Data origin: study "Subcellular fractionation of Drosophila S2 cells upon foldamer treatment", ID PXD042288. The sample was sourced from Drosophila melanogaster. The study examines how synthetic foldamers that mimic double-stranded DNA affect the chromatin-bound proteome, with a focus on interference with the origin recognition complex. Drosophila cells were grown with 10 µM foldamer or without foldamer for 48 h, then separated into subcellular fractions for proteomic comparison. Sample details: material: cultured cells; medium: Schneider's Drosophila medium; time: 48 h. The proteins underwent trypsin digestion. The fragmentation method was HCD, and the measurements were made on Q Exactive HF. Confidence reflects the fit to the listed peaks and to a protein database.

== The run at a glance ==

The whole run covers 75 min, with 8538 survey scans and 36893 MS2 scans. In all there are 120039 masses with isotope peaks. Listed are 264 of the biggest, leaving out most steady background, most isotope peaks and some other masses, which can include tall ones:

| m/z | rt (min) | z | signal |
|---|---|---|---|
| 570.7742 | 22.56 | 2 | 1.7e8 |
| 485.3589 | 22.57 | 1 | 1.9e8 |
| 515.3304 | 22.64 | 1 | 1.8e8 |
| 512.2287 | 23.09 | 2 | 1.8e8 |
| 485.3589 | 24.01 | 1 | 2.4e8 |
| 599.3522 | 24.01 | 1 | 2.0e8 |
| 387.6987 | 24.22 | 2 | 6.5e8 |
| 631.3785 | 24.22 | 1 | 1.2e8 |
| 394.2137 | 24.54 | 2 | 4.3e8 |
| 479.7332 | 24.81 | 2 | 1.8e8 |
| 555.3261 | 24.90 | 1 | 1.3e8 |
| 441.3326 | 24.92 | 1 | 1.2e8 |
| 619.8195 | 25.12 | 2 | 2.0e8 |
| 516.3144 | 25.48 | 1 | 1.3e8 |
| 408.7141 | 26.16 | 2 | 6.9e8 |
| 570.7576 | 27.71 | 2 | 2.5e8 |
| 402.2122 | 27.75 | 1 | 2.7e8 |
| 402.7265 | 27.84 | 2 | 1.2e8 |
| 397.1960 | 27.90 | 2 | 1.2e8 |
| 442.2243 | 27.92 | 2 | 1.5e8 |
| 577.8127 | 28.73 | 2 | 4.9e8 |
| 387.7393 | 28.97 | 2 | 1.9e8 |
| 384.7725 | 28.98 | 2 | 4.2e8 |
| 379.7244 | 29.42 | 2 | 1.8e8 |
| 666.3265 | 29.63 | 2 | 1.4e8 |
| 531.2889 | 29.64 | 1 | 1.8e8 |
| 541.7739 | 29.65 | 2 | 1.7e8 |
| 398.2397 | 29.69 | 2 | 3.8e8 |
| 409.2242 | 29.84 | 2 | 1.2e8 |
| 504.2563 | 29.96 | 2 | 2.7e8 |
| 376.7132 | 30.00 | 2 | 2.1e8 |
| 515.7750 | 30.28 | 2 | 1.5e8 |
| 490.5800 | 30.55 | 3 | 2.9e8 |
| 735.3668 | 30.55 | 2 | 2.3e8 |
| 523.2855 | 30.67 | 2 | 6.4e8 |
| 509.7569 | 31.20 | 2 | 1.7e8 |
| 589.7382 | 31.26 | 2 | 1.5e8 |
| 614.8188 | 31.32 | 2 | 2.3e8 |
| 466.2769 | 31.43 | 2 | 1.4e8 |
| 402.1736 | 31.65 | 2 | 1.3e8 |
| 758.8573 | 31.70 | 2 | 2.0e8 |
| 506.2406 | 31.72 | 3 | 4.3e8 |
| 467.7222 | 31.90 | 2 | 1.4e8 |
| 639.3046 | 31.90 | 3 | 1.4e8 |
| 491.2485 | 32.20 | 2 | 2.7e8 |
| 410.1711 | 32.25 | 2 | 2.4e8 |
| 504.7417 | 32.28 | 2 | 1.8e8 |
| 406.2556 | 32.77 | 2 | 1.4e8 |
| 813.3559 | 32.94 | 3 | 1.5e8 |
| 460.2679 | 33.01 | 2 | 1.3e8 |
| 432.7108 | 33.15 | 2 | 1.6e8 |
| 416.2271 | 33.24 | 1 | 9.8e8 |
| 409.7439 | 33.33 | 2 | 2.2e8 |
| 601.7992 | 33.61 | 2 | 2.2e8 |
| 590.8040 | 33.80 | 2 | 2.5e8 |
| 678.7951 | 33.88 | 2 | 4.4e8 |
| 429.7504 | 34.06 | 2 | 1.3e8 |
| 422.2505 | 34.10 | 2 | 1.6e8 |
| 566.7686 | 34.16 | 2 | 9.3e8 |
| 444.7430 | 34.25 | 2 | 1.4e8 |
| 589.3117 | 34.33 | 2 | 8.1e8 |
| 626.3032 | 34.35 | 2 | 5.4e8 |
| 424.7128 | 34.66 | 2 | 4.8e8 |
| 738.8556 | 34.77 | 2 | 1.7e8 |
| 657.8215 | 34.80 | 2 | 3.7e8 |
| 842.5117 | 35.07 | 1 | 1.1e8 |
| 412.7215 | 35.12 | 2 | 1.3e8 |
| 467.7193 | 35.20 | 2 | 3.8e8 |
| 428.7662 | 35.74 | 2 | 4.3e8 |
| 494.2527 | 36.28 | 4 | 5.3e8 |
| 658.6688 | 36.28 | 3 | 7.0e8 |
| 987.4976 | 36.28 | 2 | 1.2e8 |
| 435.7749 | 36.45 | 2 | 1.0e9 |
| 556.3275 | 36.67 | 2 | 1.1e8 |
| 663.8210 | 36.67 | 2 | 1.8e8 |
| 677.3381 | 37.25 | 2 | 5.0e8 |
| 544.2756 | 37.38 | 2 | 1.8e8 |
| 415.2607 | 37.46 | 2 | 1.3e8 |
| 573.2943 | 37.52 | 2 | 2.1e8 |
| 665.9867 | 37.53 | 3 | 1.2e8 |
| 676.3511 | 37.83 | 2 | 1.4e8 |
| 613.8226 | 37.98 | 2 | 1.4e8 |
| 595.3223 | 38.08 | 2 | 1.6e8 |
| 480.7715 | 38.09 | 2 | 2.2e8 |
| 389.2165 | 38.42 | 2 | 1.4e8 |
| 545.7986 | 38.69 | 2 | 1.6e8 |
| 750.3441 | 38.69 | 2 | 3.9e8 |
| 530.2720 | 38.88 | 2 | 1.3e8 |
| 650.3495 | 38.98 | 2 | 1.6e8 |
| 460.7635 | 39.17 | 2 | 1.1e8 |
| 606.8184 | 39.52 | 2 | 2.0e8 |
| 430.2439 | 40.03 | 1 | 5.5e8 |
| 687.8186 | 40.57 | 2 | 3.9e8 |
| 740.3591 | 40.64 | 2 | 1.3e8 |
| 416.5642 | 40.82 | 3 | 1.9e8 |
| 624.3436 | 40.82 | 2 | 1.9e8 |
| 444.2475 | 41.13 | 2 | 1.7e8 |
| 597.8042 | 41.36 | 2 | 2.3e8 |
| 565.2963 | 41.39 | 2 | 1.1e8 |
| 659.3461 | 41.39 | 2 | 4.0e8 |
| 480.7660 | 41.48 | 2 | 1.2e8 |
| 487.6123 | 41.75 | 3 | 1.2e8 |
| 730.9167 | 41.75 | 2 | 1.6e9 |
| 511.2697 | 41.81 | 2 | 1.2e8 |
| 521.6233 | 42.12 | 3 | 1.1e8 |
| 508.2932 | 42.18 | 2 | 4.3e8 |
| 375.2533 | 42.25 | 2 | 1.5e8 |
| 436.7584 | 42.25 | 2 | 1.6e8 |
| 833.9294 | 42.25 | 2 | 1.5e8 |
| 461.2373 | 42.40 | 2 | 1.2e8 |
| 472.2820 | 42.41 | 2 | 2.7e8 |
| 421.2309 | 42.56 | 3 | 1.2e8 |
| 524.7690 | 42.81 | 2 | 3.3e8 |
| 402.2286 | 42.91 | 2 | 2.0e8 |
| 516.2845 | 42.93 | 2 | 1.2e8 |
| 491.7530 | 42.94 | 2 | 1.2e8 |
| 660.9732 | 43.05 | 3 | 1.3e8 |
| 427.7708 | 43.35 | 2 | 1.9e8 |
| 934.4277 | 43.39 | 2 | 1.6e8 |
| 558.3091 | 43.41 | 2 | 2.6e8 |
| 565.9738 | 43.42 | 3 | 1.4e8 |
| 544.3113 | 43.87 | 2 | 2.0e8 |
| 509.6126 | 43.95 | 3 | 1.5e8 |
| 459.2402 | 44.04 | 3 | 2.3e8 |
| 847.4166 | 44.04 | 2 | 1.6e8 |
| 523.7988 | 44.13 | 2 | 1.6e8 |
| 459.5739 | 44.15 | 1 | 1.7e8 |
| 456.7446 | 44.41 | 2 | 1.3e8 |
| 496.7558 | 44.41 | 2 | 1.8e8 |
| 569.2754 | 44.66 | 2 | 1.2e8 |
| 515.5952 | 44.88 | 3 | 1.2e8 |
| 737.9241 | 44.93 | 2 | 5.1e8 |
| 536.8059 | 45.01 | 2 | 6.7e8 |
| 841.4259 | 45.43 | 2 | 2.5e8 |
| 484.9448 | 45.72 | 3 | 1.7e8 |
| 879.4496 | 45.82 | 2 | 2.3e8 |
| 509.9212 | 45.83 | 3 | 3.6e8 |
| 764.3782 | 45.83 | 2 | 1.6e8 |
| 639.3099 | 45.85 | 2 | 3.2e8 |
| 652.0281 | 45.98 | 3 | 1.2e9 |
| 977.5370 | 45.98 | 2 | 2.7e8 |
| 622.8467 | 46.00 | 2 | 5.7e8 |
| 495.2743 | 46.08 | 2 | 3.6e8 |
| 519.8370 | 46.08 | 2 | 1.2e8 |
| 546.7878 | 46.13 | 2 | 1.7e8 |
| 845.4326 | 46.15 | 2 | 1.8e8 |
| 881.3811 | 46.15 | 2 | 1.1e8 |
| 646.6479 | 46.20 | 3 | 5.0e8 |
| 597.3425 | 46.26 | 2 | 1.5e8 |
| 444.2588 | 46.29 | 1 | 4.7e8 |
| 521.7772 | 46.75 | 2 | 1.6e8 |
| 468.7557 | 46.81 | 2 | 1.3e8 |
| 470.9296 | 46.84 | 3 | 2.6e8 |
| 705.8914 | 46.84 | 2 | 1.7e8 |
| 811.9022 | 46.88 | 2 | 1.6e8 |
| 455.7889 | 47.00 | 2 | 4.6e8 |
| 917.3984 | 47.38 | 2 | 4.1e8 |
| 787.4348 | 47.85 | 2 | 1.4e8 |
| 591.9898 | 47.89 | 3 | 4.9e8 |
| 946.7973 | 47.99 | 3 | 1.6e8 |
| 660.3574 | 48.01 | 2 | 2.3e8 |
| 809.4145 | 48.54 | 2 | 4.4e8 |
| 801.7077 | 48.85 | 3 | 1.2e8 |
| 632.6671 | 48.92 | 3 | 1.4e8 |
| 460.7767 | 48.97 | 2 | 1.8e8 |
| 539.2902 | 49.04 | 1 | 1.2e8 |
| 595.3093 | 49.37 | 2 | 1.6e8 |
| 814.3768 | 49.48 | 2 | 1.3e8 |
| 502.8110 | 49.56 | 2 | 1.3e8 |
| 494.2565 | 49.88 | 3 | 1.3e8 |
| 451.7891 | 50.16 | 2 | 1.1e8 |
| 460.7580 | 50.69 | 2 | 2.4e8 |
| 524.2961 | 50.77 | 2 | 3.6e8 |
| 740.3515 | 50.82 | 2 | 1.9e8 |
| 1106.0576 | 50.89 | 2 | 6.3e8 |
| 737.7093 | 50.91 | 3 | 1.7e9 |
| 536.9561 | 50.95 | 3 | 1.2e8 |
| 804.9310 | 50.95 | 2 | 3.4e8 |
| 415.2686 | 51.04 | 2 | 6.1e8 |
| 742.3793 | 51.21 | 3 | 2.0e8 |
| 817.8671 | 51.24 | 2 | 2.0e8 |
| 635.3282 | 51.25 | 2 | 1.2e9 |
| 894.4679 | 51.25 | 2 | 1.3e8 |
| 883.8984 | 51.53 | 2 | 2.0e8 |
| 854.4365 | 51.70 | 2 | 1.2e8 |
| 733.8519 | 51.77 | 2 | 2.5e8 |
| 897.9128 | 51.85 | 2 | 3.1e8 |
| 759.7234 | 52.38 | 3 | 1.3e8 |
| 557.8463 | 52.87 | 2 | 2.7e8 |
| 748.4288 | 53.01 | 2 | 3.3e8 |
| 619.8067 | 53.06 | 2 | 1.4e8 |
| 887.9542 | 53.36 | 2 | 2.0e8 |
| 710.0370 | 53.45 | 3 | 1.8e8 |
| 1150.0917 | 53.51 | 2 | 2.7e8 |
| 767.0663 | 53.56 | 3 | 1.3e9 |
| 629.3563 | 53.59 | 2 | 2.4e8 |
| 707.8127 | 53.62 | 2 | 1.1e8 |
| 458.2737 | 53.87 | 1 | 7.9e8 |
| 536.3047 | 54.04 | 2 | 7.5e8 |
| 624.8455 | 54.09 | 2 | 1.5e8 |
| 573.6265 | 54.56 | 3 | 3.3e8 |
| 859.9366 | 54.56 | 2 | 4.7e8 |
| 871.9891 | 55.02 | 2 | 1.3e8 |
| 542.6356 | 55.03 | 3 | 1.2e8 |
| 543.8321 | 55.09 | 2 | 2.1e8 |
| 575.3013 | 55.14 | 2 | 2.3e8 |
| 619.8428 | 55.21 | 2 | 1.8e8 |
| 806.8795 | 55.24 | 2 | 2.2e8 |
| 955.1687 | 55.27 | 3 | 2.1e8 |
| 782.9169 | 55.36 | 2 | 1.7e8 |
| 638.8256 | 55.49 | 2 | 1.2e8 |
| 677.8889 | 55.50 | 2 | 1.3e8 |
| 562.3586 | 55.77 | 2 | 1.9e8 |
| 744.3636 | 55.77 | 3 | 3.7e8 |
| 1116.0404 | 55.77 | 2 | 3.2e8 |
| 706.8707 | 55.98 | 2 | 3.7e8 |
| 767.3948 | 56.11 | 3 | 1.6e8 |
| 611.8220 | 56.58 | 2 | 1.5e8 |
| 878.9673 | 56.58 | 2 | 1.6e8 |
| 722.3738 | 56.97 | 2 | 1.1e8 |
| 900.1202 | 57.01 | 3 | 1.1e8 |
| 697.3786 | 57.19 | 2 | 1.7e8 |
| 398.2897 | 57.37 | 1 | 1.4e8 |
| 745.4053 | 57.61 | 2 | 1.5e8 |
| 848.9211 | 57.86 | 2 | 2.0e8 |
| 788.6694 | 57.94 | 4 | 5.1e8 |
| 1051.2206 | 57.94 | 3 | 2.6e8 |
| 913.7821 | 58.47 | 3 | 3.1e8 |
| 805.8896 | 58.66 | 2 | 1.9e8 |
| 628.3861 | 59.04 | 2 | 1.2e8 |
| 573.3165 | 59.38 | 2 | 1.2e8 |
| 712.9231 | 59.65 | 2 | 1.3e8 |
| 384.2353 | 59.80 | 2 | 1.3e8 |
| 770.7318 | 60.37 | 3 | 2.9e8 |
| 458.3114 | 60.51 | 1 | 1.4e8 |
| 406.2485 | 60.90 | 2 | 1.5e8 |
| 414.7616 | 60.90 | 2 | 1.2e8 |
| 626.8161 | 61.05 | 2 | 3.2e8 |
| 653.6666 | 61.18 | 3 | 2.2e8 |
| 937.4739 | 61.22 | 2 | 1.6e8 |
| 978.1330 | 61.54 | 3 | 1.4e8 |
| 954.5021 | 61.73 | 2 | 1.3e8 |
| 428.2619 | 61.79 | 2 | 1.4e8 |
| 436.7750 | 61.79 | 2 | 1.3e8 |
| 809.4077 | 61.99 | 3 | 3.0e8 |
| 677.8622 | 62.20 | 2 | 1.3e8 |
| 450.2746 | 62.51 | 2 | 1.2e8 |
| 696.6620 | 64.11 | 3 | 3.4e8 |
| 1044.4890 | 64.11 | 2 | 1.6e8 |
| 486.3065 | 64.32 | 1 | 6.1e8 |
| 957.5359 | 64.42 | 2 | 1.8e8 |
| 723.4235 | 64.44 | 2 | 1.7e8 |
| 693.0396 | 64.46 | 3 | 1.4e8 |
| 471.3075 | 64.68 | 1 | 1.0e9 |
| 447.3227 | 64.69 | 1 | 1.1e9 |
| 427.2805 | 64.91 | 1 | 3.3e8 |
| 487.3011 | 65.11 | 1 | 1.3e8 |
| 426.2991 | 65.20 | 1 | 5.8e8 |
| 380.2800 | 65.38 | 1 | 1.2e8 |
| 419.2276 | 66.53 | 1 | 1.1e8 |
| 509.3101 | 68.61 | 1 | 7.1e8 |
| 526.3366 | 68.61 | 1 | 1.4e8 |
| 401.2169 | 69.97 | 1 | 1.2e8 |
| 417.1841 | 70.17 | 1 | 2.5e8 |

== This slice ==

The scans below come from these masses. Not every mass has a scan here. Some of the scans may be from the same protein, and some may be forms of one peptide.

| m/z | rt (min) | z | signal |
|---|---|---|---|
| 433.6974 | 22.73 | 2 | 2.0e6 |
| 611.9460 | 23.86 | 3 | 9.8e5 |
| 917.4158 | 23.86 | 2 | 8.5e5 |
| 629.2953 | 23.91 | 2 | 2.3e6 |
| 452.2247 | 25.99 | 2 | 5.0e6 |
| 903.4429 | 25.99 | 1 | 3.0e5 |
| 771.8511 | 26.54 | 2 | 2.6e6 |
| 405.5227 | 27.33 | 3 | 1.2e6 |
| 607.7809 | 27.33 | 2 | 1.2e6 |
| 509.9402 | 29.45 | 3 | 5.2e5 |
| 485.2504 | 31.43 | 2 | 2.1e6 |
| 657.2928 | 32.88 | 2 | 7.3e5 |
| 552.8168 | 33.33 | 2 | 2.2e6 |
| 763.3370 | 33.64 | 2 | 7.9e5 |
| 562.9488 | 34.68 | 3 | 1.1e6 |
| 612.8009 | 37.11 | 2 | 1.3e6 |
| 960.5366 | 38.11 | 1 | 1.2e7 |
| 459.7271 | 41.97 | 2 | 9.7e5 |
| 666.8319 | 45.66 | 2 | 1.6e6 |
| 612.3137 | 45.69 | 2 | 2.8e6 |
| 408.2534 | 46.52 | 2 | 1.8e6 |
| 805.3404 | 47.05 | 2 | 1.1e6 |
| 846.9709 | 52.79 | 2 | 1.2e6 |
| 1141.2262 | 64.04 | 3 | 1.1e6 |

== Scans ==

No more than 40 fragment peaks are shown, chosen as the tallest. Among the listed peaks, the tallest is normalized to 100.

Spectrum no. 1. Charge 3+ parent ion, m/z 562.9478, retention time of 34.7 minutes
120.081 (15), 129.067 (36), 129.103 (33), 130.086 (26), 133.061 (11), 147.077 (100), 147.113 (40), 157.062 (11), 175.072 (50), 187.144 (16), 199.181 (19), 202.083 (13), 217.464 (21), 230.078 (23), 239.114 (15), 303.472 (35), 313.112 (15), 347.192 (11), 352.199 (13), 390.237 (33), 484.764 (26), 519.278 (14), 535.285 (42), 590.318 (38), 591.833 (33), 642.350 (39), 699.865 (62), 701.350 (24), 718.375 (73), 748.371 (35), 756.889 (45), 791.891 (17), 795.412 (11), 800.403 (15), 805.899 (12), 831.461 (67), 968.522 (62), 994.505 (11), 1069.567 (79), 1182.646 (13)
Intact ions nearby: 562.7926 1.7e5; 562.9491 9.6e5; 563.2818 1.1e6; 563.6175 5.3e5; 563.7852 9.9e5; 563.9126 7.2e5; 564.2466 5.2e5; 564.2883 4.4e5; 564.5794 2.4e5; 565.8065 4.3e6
Fragment assignments: 147.11 = y1 +K; 390.24 = y4 +SGV; 519.28 = y5 +E; 590.32 = y6 +A; 718.38 = y7 +Q; 831.46 = y8 +I; 968.52 = y9 +H; 484.76 = y9^2; 1069.57 = y10 +T; 535.29 = y10^2; 1182.65 = y11 +I; 591.83 = y11^2; 642.35 = y12^2 +T; 699.87 = y13^2 +D; 756.89 = y14^2 +N; 800.40 = y15^2 +S; 175.07 = b2 +SS; 129.10 = y1-H2O; 130.09 = y1-NH3; 701.35 = y7-NH3; 748.37 = y14-NH3^2; 791.89 = y15-NH3^2; 157.06 = b2-H2O; 147.08 = a2; 202.08 = int(SN); 230.08 = int(ND); 239.11 = int(TH); 352.20 = int(ITH)
Best hit: SSNDTITHIQAESGVK
Probability correct: 99%
From: EG:EG0003.2 protein (Fbgn0014870;psi protein) (Psi, O96828)

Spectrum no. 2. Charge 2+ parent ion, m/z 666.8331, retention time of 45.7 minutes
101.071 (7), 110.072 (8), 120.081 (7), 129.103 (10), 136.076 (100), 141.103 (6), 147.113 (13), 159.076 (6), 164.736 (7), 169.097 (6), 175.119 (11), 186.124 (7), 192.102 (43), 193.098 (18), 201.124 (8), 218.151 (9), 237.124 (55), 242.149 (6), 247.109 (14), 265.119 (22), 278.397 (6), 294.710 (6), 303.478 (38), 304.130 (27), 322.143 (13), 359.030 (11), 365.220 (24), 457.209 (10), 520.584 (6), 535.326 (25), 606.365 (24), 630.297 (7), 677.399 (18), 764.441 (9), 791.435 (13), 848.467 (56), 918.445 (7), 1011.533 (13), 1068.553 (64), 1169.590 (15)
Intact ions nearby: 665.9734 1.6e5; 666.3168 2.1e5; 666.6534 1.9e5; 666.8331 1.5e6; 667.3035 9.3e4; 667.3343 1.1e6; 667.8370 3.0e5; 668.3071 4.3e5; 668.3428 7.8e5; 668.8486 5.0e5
Fragment assignments: 147.11 = y1 +K; 218.15 = y2 +A; 365.22 = y3 +F; 535.33 = y5 +GL; 606.37 = y6 +A; 677.40 = y7 +A; 848.47 = y9 +GN; 1011.53 = y10 +Y; 1068.55 = y11 +G; 1169.59 = y12 +T; 265.12 = b2 +YT; 322.14 = b3 +G; 129.10 = y1-H2O; 201.12 = y2-NH3; 247.11 = b2-H2O; 304.13 = b3-H2O; 237.12 = a2; 159.08 = int(TG); 242.15 = int(AGL); 120.08 = imm. F; 136.08 = imm. Y
Best hit: YTGYGNAAGLFAK
Probability correct: 99%
From: Chaperone Ric-8 (ric8a, Q9W358)

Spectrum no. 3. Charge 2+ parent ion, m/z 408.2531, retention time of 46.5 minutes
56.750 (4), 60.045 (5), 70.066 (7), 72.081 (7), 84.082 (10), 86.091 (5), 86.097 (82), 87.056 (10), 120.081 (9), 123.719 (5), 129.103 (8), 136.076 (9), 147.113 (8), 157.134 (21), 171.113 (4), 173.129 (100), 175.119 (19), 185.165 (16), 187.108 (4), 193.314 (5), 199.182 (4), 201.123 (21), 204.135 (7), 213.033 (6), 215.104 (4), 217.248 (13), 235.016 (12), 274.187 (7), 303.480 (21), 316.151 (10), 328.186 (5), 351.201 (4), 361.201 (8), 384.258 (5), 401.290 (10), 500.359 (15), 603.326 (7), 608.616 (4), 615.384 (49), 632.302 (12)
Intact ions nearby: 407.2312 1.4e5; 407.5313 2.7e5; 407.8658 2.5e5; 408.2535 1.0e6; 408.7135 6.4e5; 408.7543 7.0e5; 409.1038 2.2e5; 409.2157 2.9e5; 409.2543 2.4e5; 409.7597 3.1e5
Fragment assignments: 175.12 = y1 +R; 401.29 = y3 +LL; 500.36 = y4 +V; 615.38 = y5 +D; 201.12 = b2 +SL; 316.15 = b3 +D; 384.26 = y3-NH3; 60.05 = a1; 173.13 = a2; 187.11 = int(DV-CO); 215.10 = int(DV); 328.19 = int(LDV); 72.08 = imm. V; 86.10 = imm. L/I
Best hit: SLDVLLR
Probability correct: 90%
From: Chaperone Ric-8 (ric8a, Q9W358)

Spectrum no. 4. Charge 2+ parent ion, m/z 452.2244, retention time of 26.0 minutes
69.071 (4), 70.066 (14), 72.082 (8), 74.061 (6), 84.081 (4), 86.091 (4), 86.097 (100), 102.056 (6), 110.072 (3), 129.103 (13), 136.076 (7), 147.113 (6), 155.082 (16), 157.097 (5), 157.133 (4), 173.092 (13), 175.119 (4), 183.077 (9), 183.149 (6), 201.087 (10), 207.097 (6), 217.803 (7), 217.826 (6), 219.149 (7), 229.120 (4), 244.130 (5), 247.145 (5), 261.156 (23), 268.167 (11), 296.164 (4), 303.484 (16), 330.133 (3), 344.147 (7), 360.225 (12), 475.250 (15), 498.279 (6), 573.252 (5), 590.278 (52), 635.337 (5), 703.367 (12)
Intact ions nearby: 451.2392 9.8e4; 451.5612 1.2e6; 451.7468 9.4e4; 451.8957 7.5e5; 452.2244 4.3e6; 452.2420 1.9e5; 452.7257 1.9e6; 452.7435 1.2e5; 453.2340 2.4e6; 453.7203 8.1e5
Fragment assignments: 147.11 = y1 +K; 261.16 = y2 +N; 360.23 = y3 +V; 475.25 = y4 +D; 590.28 = y5 +D; 703.37 = y6 +I; 201.09 = b2 +EA; 129.10 = y1-H2O; 244.13 = y2-NH3; 573.25 = y5-NH3; 183.08 = b2-H2O; 296.16 = b3-H2O; 102.06 = a1; 173.09 = a2; 229.12 = int(ID); 330.13 = int(DDV); 344.15 = int(IDD); 72.08 = imm. V; 84.08 = imm. K-NH3; 86.10 = imm. L/I
Best hit: EAIDDVNK
Probability correct: 99%
From: LD07162p (vig, Q9V426)

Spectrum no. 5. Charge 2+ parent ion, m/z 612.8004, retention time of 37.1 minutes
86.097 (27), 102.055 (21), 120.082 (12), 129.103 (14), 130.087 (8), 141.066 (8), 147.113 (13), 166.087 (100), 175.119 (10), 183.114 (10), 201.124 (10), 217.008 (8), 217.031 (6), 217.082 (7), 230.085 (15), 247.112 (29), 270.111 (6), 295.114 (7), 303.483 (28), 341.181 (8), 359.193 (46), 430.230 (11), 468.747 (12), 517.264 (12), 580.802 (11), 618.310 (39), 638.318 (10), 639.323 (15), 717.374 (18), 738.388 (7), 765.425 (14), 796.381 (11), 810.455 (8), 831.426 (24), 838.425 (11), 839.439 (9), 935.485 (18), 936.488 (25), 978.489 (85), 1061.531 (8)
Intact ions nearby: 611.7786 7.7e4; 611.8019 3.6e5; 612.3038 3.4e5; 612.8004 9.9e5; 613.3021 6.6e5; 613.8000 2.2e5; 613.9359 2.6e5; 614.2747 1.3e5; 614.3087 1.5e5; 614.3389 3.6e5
Fragment assignments: 147.11 = y1 +K; 359.19 = y3 +PD; 430.23 = y4 +A; 517.26 = y5 +S; 618.31 = y6 +T; 717.37 = y7 +V; 831.43 = y8 +N; 978.49 = y9 +F; 247.11 = b2 +VM[Oxidation]; 129.10 = y1-H2O; 130.09 = y1-NH3; 341.18 = y3-H2O; 1061.53 = y10-CH4SO; 183.11 = b2-CH4SO; 580.80 = prec-CH4SO^2; 201.12 = int(VT); 295.11 = int(M[Oxidation]F); 120.08 = imm. F
Best hit: VM[Oxidation]FNVTSAPDK
Probability correct: 99%
From: Chaperone Ric-8 (ric8a, Q9W358)

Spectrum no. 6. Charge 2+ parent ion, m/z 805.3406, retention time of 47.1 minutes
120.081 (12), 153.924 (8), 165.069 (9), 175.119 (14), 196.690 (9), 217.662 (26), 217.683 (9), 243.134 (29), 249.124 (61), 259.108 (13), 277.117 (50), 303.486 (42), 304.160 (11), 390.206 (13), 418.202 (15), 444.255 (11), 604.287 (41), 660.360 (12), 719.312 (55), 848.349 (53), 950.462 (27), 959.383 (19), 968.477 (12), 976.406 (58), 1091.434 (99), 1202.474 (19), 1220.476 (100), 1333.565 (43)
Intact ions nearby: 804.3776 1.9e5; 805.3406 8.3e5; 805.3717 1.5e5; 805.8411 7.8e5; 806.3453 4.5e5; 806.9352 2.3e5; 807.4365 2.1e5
Fragment assignments: 175.12 = y1 +R; 304.16 = y2 +E; 418.20 = y3 +N; 604.29 = y4 +W; 719.31 = y5 +D; 848.35 = y6 +E; 976.41 = y7 +Q; 1091.43 = y8 +D; 1220.48 = y9 +E; 1333.57 = y10 +L; 277.12 = b2 +EF; 390.21 = b3 +L; 959.38 = y7-NH3; 1202.47 = y9-H2O; 259.11 = b2-H2O; 249.12 = a2; 243.13 = int(LE); 120.08 = imm. F
Best hit: EFLEDQEDWNER
Probability correct: 99%
From: ADP-ribosylation factor GTPase-activating protein 1 (ArfGAP1, O18358)

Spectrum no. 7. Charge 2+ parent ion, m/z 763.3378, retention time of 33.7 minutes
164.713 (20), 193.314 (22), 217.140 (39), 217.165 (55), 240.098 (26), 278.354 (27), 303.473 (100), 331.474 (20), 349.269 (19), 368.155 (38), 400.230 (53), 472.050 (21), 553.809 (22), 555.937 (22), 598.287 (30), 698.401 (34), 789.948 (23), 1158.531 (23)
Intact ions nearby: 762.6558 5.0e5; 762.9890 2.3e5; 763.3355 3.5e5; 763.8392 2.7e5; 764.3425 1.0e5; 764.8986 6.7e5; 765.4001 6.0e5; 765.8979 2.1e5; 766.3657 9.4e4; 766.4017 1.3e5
Fragment assignments: 598.29 = y5; 1158.53 = y10; 240.10 = b2 +[Gln->pyro-Glu]-QQ; 368.16 = b3 +Q
Best hit: [Gln->pyro-Glu]-QQQFNNNASSNYK
Probability correct: 90%
From: LD07162p (vig, Q9V426)

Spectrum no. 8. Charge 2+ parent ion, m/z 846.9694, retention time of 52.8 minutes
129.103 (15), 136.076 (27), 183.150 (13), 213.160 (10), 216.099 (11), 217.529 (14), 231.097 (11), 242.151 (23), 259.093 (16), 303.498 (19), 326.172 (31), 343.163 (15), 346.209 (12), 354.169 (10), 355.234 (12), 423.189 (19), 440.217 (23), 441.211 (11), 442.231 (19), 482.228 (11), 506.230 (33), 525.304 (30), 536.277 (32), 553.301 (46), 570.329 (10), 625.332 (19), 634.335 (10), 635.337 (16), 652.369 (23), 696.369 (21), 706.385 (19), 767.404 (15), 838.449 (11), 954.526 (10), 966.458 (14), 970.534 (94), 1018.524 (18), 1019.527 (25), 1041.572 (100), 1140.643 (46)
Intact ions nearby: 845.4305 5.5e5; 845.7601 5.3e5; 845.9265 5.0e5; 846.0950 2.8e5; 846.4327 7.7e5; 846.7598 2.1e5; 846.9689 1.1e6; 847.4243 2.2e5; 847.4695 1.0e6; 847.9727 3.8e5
Fragment assignments: 346.21 = y4; 970.53 = y12; 1041.57 = y13 +A; 1140.64 = y14 +V; 326.17 = b3 +PLD; 440.22 = b4 +N; 553.30 = b5 +L; 652.37 = b6 +V; 129.10 = y1-H2O; 423.19 = b4-NH3; 536.28 = b5-NH3; 635.34 = b6-NH3; 706.39 = b7-NH3; 183.15 = a2; 525.30 = a5; 213.16 = int(LV); 343.16 = int(LDN); 442.23 = int(DNLV)
Best hit: PLDNLVAPTAAAAAAAAGK
Probability correct: 90%
From: LD07162p (vig, Q9V426)

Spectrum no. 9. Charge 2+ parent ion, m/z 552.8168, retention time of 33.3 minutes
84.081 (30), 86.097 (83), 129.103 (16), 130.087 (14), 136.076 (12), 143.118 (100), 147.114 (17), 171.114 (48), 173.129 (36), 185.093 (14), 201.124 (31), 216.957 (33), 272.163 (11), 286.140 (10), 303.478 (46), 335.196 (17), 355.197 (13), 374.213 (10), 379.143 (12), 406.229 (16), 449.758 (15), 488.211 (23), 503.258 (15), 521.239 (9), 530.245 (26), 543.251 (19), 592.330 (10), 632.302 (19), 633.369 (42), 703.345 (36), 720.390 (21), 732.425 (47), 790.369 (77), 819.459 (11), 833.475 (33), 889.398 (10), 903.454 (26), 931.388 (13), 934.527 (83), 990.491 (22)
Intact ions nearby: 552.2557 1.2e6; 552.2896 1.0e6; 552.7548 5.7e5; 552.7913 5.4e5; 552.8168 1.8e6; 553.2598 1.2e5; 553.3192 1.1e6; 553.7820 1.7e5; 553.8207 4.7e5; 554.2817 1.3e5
Fragment assignments: 147.11 = y1 +K; 335.20 = y3 +ST; 406.23 = y4 +A; 633.37 = y6 +NL; 732.43 = y7 +V; 833.48 = y8 +T; 934.53 = y9 +T; 171.11 = b2 +AV; 272.16 = b3 +T; 129.10 = y1-H2O; 130.09 = y1-NH3; 355.20 = b4-H2O; 143.12 = a2; 173.13 = int(VT-CO); 201.12 = int(VT); 84.08 = imm. K-NH3; 86.10 = imm. L/I
Best hit: AVTTVNLASTK
Probability correct: 99%
From: ADP-ribosylation factor GTPase-activating protein 1 (ArfGAP1, O18358)

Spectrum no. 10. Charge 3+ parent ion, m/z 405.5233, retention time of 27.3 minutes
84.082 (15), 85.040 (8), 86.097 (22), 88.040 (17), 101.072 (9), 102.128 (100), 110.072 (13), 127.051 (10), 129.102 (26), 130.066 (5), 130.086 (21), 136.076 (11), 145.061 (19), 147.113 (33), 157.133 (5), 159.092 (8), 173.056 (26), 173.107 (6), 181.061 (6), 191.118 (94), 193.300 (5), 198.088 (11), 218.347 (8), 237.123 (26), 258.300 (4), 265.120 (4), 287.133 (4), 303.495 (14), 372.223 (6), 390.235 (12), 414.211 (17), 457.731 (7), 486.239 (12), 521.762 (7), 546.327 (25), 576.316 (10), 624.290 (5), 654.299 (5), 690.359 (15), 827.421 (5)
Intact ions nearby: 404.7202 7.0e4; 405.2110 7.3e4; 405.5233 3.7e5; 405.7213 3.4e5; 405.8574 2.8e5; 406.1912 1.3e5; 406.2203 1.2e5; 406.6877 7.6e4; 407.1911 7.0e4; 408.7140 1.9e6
Fragment assignments: 147.11 = y1 +K; 390.24 = y4 +GSV; 576.32 = y5 +W; 690.36 = y6 +N; 827.42 = y7 +H; 414.21 = y7^2; 457.73 = y8^2 +S; 486.24 = y9^2 +G; 521.76 = y10^2 +A; 173.06 = b2 +DG; 129.10 = y1-H2O; 130.09 = y1-NH3; 372.22 = y4-H2O; 88.04 = a1; 145.06 = a2; 84.08 = imm. K-NH3; 110.07 = imm. H; 159.09 = imm. W
Best hit: DGAGSHNWGSVK
Probability correct: 99%
From: LD07162p (vig, Q9V426)

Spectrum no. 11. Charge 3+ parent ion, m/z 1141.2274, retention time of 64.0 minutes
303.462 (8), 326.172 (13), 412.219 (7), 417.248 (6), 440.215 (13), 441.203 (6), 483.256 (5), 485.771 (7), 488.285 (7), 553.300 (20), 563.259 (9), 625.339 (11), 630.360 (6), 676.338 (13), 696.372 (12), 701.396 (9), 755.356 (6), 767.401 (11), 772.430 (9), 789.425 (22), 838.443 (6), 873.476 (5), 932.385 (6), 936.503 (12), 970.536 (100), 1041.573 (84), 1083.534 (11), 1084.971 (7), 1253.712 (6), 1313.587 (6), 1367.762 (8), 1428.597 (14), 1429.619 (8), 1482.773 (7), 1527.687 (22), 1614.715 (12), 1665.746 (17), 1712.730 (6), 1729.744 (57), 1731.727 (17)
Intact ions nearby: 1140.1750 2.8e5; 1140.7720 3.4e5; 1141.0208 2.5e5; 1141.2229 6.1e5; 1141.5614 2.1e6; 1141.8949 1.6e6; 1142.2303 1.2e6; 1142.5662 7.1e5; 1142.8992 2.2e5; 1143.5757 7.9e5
Fragment assignments: 417.25 = y5; 488.29 = y6 +A; 630.36 = y8 +AA; 701.40 = y9 +A; 772.43 = y10 +A; 873.48 = y11 +T; 970.54 = y12 +P; 485.77 = y12^2; 1041.57 = y13 +A; 1253.71 = y15 +LV; 1367.76 = y16 +N; 1482.77 = y17 +D; 563.26 = b4; 676.34 = b5 +L; 789.43 = b6 +L; 936.50 = b7 +F; 1083.53 = b8 +M[Oxidation]; 1313.59 = b10 +DD; 1428.60 = b11 +D; 1527.69 = b12 +V; 1614.72 = b13 +S; 1729.74 = b14 +D; 1084.97 = b18^2; 838.44 = y19-NH3^2; 1665.75 = b14-CH4SO; 1712.73 = b14-NH3; 326.17 = int(DPL); 412.22 = int(PTAAA); 440.22 = int(PLDN); 441.20 = int(DPLD); 483.26 = int(PTAAAA); 553.30 = int(PLDNL)
Best hit: NRYELLFM[Oxidation]DDDVSDPLDNLVAPTAAAAAAAAGK
Probability correct: 99%
From: LD07162p (vig, Q9V426)

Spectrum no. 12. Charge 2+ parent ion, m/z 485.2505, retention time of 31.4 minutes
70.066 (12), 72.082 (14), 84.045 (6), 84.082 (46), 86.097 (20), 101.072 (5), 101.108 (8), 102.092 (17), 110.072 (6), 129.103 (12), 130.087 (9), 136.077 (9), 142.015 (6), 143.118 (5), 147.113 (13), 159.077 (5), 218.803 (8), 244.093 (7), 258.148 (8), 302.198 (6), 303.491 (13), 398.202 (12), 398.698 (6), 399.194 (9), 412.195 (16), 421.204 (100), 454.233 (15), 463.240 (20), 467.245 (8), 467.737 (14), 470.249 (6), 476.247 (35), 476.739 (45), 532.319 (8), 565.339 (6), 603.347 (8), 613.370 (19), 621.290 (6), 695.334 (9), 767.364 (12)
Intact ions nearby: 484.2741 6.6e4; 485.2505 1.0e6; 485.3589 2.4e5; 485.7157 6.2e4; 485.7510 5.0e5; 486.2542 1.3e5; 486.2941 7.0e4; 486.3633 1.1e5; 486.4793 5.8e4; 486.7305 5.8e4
Fragment assignments: 147.11 = y1 +K; 532.32 = y6; 603.35 = y7 +A; 129.10 = y1-H2O; 130.09 = y1-NH3; 258.15 = y6-NH3^2; 84.05 = a1; 476.25 = prec-H2O^2; 476.74 = prec-NH3^2; 398.20 = int(PSAAA); 70.07 = imm. P; 84.08 = imm. K-NH3; 101.07 = imm. Q; 101.11 = imm. K
Best hit: [Gln->pyro-Glu]-QPSAAAAAATK
Probability correct: 90%
From: LD07162p (vig, Q9V426)

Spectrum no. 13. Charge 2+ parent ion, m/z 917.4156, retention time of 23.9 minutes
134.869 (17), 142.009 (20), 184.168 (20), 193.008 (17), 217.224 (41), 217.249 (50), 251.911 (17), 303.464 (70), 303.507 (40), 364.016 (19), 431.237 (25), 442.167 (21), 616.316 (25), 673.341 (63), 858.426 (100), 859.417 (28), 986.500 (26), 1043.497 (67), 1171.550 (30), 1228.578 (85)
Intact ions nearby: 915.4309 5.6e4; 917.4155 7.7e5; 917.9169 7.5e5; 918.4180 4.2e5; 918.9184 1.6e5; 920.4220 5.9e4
Fragment assignments: 431.24 = y3 +QQR; 616.32 = y5 +GQ; 673.34 = y6 +G; 858.43 = y8 +GQ; 1043.50 = y10 +GQ; 1171.55 = y11 +Q; 1228.58 = y12 +G
Best hit: EFGSGQGQGQGQGGQQQR
Probability correct: 90%
From: LD07162p (vig, Q9V426)

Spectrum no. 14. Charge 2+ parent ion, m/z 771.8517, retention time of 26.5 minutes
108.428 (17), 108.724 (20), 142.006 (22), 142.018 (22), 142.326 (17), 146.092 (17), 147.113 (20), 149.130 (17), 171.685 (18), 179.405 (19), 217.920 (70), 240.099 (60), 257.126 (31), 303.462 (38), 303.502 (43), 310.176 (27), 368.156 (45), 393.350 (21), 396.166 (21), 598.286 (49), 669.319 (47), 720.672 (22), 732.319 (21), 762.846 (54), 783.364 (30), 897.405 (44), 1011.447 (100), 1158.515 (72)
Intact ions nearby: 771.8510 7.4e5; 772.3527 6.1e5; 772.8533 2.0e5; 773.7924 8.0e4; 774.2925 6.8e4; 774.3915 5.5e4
Relative to scan 7, the neutral mass is about 17.03 Da heavier. Shared peaks include that scan's y5 and y10. Shifted by that mass: scan 7's b2 to 257.13.
Fragment assignments: 147.11 = y1 +K; 310.18 = y2 +Y; 598.29 = y5 +SSN; 669.32 = y6 +A; 783.36 = y7 +N; 897.41 = y8 +N; 1011.45 = y9 +N; 1158.52 = y10 +F; 257.13 = b2 +QQ; 240.10 = b2-NH3; 368.16 = b3-NH3; 762.85 = prec-H2O^2
Best hit: QQQFNNNASSNYK
Probability correct: 99%
From: LD07162p (vig, Q9V426)

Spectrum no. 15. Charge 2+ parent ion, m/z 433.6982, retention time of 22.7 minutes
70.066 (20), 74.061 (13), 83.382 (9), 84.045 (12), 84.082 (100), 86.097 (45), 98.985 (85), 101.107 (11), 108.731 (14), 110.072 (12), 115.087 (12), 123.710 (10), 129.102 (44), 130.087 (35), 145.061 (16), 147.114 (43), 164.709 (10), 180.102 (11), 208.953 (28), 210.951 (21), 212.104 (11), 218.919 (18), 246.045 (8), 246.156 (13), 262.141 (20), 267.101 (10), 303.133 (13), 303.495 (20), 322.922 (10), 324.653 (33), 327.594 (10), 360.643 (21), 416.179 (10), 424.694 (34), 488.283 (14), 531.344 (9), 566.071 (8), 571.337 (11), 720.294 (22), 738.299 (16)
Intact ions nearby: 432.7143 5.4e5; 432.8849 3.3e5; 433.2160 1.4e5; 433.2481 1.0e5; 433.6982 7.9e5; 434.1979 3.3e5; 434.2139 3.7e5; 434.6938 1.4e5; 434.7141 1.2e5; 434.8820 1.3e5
Fragment assignments: 147.11 = y1 +K; 262.14 = y2 +D; 738.30 = y6; 303.13 = b5^2; 720.29 = b6 +D; 360.64 = b6^2; 129.10 = y1-H2O; 130.09 = y1-NH3; 101.11 = a1; 424.69 = prec-H2O^2; 84.05 = imm. E-H2O; 84.08 = imm. K-NH3
Best hit: KSEEMDK
Probability correct: 25%
Not ruled out: anything else, probability 75%
From: Uncharacterized protein, isoform B (Dmel\CG13895, M9PDR6), if the peptide is right

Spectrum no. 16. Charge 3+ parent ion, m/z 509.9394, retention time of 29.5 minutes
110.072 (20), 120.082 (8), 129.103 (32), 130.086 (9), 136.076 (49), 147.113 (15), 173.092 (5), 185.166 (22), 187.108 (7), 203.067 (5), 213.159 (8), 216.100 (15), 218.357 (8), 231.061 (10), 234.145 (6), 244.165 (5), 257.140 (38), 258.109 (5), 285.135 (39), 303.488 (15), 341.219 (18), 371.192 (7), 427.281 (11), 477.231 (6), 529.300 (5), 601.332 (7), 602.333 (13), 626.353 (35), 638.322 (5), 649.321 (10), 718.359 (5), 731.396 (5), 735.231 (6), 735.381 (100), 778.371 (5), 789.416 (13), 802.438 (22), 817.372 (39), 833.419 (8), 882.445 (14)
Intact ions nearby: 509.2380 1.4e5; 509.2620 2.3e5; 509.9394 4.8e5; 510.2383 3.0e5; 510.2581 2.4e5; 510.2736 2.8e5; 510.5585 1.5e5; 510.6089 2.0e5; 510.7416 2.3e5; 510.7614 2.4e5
Fragment assignments: 147.11 = y1 +K; 234.15 = y2 +S; 477.23 = y4 +EN; 817.37 = y7 +PQD; 213.16 = b2 +VL; 341.22 = b3 +Q; 129.10 = y1-H2O; 130.09 = y1-NH3; 649.32 = y11-H2O^2; 185.17 = a2; 371.19 = int(LQE)
Best hit: VLQELKPQDENSK
Probability correct: 99%
From: ADP-ribosylation factor GTPase-activating protein 1 (ArfGAP1, O18358)

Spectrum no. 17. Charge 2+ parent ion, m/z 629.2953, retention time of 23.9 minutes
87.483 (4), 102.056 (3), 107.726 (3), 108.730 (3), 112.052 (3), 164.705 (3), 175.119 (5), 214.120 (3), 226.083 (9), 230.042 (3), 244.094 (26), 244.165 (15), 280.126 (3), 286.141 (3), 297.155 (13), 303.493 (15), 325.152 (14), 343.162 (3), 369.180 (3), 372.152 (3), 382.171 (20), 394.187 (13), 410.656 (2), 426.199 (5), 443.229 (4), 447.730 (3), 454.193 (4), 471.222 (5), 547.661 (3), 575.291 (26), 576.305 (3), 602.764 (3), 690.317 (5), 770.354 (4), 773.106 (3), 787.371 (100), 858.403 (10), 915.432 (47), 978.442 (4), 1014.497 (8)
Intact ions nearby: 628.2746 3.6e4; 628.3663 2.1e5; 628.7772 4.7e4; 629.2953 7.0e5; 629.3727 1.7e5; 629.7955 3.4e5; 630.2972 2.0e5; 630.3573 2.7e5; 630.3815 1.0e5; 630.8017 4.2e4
Fragment assignments: 175.12 = y1 +R; 575.29 = y5; 690.32 = y6 +D; 787.37 = y7 +P; 394.19 = y7^2; 858.40 = y8 +A; 915.43 = y9 +G; 1014.50 = y10 +V; 244.09 = b2 +EN; 343.16 = b3 +V; 471.22 = b5 +GA; 770.35 = y7-NH3; 226.08 = b2-H2O; 325.15 = b3-H2O; 382.17 = b4-H2O; 454.19 = b5-NH3; 102.06 = a1; 443.23 = a5; 214.12 = int(NV)
Best hit: ENVGAPDGQQSR
Probability correct: 99%
From: LD07162p (vig, Q9V426)

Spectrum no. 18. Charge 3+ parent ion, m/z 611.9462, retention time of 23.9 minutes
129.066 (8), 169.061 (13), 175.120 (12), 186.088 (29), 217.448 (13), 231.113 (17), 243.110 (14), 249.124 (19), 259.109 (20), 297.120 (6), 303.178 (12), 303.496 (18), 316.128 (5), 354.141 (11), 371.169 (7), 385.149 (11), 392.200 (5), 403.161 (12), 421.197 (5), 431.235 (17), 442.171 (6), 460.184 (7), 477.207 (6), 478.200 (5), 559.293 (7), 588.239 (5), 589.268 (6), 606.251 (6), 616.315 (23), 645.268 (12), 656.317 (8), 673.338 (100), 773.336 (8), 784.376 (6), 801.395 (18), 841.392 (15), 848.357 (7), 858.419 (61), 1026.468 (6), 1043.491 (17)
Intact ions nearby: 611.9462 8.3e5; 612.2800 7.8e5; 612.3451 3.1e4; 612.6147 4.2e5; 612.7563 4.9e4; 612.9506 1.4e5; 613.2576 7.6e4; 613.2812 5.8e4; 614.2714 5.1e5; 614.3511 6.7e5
Same neutral mass as scan 13, in a different charge state and at about the same time. The peaks in common include scan 13's y3, y5, y6, y8 and y10.
Fragment assignments: 175.12 = y1 +R; 303.18 = y2 +Q; 431.24 = y3 +Q; 559.29 = y4 +Q; 616.32 = y5 +G; 673.34 = y6 +G; 801.40 = y7 +Q; 858.42 = y8 +G; 1043.49 = y10 +GQ; 478.20 = b5; 606.25 = b6 +Q; 848.36 = b9 +GQG; 656.32 = y6-NH3; 784.38 = y7-NH3; 841.39 = y8-NH3; 421.20 = y8-NH3^2; 1026.47 = y10-NH3; 259.11 = b2-H2O; 316.13 = b3-H2O; 403.16 = b4-H2O; 460.18 = b5-H2O; 588.24 = b6-H2O; 645.27 = b7-H2O; 249.12 = a2; 186.09 = int(GQ); 243.11 = int(GQG); 371.17 = int(GQGQ)
Best hit: EFGSGQGQGQGQGGQQQR
Probability correct: 99%
From: LD07162p (vig, Q9V426)

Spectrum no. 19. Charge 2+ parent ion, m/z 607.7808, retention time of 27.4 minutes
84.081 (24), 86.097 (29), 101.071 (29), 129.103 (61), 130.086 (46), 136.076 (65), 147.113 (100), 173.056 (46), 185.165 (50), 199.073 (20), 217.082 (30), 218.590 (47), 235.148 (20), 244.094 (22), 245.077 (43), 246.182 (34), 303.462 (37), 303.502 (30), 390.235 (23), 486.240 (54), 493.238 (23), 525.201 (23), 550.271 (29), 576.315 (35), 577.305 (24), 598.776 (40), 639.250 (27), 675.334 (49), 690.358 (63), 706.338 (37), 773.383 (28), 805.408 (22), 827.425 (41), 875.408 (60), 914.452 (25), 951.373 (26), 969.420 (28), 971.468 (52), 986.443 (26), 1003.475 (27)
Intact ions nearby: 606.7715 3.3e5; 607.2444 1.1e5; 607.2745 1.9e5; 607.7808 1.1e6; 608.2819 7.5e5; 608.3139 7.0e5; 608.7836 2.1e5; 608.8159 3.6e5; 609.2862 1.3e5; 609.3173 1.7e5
Same neutral mass as scan 10, at another charge and at about the same time. Shared peaks include that scan's b2, y1, y4, y5, y6, y7 and y9^2.
Fragment assignments: 147.11 = y1 +K; 246.18 = y2 +V; 390.24 = y4 +GS; 576.32 = y5 +W; 690.36 = y6 +N; 827.43 = y7 +H; 914.45 = y8 +S; 971.47 = y9 +G; 486.24 = y9^2; 550.27 = y11^2 +GA; 173.06 = b2 +DG; 244.09 = b3 +A; 525.20 = b6 +GSH; 639.25 = b7 +N; 129.10 = y1-H2O; 130.09 = y1-NH3; 951.37 = b10-H2O; 598.78 = prec-H2O^2; 84.08 = imm. K-NH3
Best hit: DGAGSHNWGSVK
Probability correct: 99%
From: LD07162p (vig, Q9V426)

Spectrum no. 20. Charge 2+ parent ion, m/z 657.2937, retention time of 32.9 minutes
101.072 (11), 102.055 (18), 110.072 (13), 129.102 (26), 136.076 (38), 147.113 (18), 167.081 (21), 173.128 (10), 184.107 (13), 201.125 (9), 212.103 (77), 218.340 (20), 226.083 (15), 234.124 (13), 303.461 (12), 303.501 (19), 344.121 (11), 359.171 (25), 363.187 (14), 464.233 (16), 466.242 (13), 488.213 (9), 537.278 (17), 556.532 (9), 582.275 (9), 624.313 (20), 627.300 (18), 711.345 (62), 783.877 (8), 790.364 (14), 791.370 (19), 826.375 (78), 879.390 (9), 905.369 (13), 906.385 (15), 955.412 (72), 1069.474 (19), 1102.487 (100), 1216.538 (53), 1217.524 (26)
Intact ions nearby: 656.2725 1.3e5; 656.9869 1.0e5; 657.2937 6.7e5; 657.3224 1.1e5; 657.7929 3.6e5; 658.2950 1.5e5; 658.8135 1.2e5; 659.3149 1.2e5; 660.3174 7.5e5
Fragment assignments: 466.24 = y3 +YQR; 537.28 = y4 +A; 624.31 = y5 +S; 711.35 = y6 +S; 826.38 = y7 +D; 955.41 = y8 +E; 1102.49 = y9 +F; 1216.54 = y10 +N; 212.10 = b2 +PN; 359.17 = b3 +F; 488.21 = b4 +E; 184.11 = a2; 101.07 = imm. Q; 102.06 = imm. E; 136.08 = imm. Y
Best hit: PNFEDSSAYQR
Probability correct: 99%
From: ADP-ribosylation factor GTPase-activating protein 1 (ArfGAP1, O18358)

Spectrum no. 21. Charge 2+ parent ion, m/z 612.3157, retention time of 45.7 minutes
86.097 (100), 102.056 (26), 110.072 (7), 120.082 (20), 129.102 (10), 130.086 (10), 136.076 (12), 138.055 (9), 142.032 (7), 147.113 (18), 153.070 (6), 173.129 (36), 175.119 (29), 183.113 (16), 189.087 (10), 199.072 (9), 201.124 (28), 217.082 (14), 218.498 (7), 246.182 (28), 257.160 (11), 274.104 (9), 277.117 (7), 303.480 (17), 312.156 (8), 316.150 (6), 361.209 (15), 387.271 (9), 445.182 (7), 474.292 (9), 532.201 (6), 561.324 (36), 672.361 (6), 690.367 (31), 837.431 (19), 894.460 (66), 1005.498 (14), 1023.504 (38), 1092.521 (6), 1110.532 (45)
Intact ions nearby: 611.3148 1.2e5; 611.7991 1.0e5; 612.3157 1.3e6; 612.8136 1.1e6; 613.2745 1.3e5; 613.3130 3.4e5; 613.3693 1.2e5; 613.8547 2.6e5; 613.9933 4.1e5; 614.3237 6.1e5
Fragment assignments: 147.11 = y1 +K; 246.18 = y2 +V; 361.21 = y3 +D; 474.29 = y4 +L; 561.32 = y5 +S; 690.37 = y6 +E; 837.43 = y7 +F; 894.46 = y8 +G; 1023.50 = y9 +E; 1110.53 = y10 +S; 201.12 = b2 +LS; 129.10 = y1-H2O; 130.09 = y1-NH3; 672.36 = y6-H2O; 1005.50 = y9-H2O; 1092.52 = y10-H2O; 183.11 = b2-H2O; 312.16 = b3-H2O; 173.13 = a2; 189.09 = int(SE-CO); 199.07 = int(SE-H2O); 217.08 = int(SE); 274.10 = int(SEG); 277.12 = int(FE); 316.15 = int(SLD); 86.10 = imm. L/I; 102.06 = imm. E; 120.08 = imm. F
Best hit: LSEGFESLDVK
Probability correct: 90%
From: ADP-ribosylation factor GTPase-activating protein 1 (ArfGAP1, O18358)

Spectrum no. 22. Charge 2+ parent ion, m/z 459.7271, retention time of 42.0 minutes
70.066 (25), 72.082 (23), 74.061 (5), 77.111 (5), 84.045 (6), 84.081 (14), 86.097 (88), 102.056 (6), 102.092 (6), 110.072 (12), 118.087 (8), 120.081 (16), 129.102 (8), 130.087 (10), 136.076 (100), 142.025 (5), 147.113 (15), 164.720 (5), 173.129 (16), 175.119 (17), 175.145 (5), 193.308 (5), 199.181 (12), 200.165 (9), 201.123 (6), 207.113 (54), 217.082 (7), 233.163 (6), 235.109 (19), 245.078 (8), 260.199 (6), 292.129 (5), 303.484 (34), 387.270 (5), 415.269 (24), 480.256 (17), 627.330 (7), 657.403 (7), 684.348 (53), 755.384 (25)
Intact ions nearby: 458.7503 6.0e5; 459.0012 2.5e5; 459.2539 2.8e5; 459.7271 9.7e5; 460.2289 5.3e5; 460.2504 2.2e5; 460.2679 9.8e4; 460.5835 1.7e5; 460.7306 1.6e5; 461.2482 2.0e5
Fragment assignments: 175.12 = y1 +R; 480.26 = y4 +GFT; 627.33 = y5 +F; 684.35 = y6 +G; 755.38 = y7 +A; 235.11 = b2 +YA; 292.13 = b3 +G; 207.11 = a2; 74.06 = imm. T; 120.08 = imm. F; 136.08 = imm. Y
Best hit: YAGFGFTR
Probability correct: 99%
From: ADP-ribosylation factor GTPase-activating protein 1 (ArfGAP1, O18358)

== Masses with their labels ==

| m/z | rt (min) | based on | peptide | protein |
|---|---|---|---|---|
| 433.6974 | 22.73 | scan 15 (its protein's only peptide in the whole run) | KSEEMDK (only a guess) | Uncharacterized protein, isoform B (M9PDR6), if the peptide is right (rests on one peptide) |
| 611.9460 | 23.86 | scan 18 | EFGSGQGQGQGQGGQQQR | vig |
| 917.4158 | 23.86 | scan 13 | EFGSGQGQGQGQGGQQQR | vig |
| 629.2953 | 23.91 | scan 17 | ENVGAPDGQQSR | vig |
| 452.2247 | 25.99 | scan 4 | EAIDDVNK | vig |
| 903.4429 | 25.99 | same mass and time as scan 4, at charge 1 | EAIDDVNK | vig |
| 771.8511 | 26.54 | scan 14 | QQQFNNNASSNYK | vig |
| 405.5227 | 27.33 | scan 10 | DGAGSHNWGSVK | vig |
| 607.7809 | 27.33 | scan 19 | DGAGSHNWGSVK | vig |
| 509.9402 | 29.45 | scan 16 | VLQELKPQDENSK | ArfGAP1 |
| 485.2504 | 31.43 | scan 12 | [Gln->pyro-Glu]-QPSAAAAAATK | vig |
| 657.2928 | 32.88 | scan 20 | PNFEDSSAYQR | ArfGAP1 |
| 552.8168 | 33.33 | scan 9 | AVTTVNLASTK | ArfGAP1 |
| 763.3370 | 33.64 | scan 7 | [Gln->pyro-Glu]-QQQFNNNASSNYK | vig |
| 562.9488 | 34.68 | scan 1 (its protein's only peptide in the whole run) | SSNDTITHIQAESGVK | Psi (rests on one peptide) |
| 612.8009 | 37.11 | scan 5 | VM[Oxidation]FNVTSAPDK | ric8a |
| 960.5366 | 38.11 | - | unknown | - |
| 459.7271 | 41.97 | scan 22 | YAGFGFTR | ArfGAP1 |
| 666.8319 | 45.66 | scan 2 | YTGYGNAAGLFAK | ric8a |
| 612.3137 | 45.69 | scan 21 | LSEGFESLDVK | ArfGAP1 |
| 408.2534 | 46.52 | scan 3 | SLDVLLR | ric8a |
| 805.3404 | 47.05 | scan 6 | EFLEDQEDWNER | ArfGAP1 |
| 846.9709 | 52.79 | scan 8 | PLDNLVAPTAAAAAAAAGK | vig |
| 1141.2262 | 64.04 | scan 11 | NRYELLFM[Oxidation]DDDVSDPLDNLVAPTAAAAAAAAGK | vig |

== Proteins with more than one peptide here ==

- Scans 2, 3 and 5: 3 peptides of Chaperone Ric-8 (ric8a, Q9W358). These scans cover residues 235-245, 346-352 and 450-462 of its 573 residues.
- Scans 4, 7, 8, 10, 11, 12, 13, 14, 17, 18 and 19: 8 peptides of LD07162p (vig, Q9V426). These scans cover residues 7-39, 42-52, 108-120, 136-153, 178-189 and 239-258 of its 490 residues.
- Scans 6, 9, 16, 20, 21 and 22: 6 peptides of ADP-ribosylation factor GTPase-activating protein 1 (ArfGAP1, O18358). These scans cover residues 9-21, 85-96, 213-220, 261-271, 318-328 and 431-441 of its 468 residues.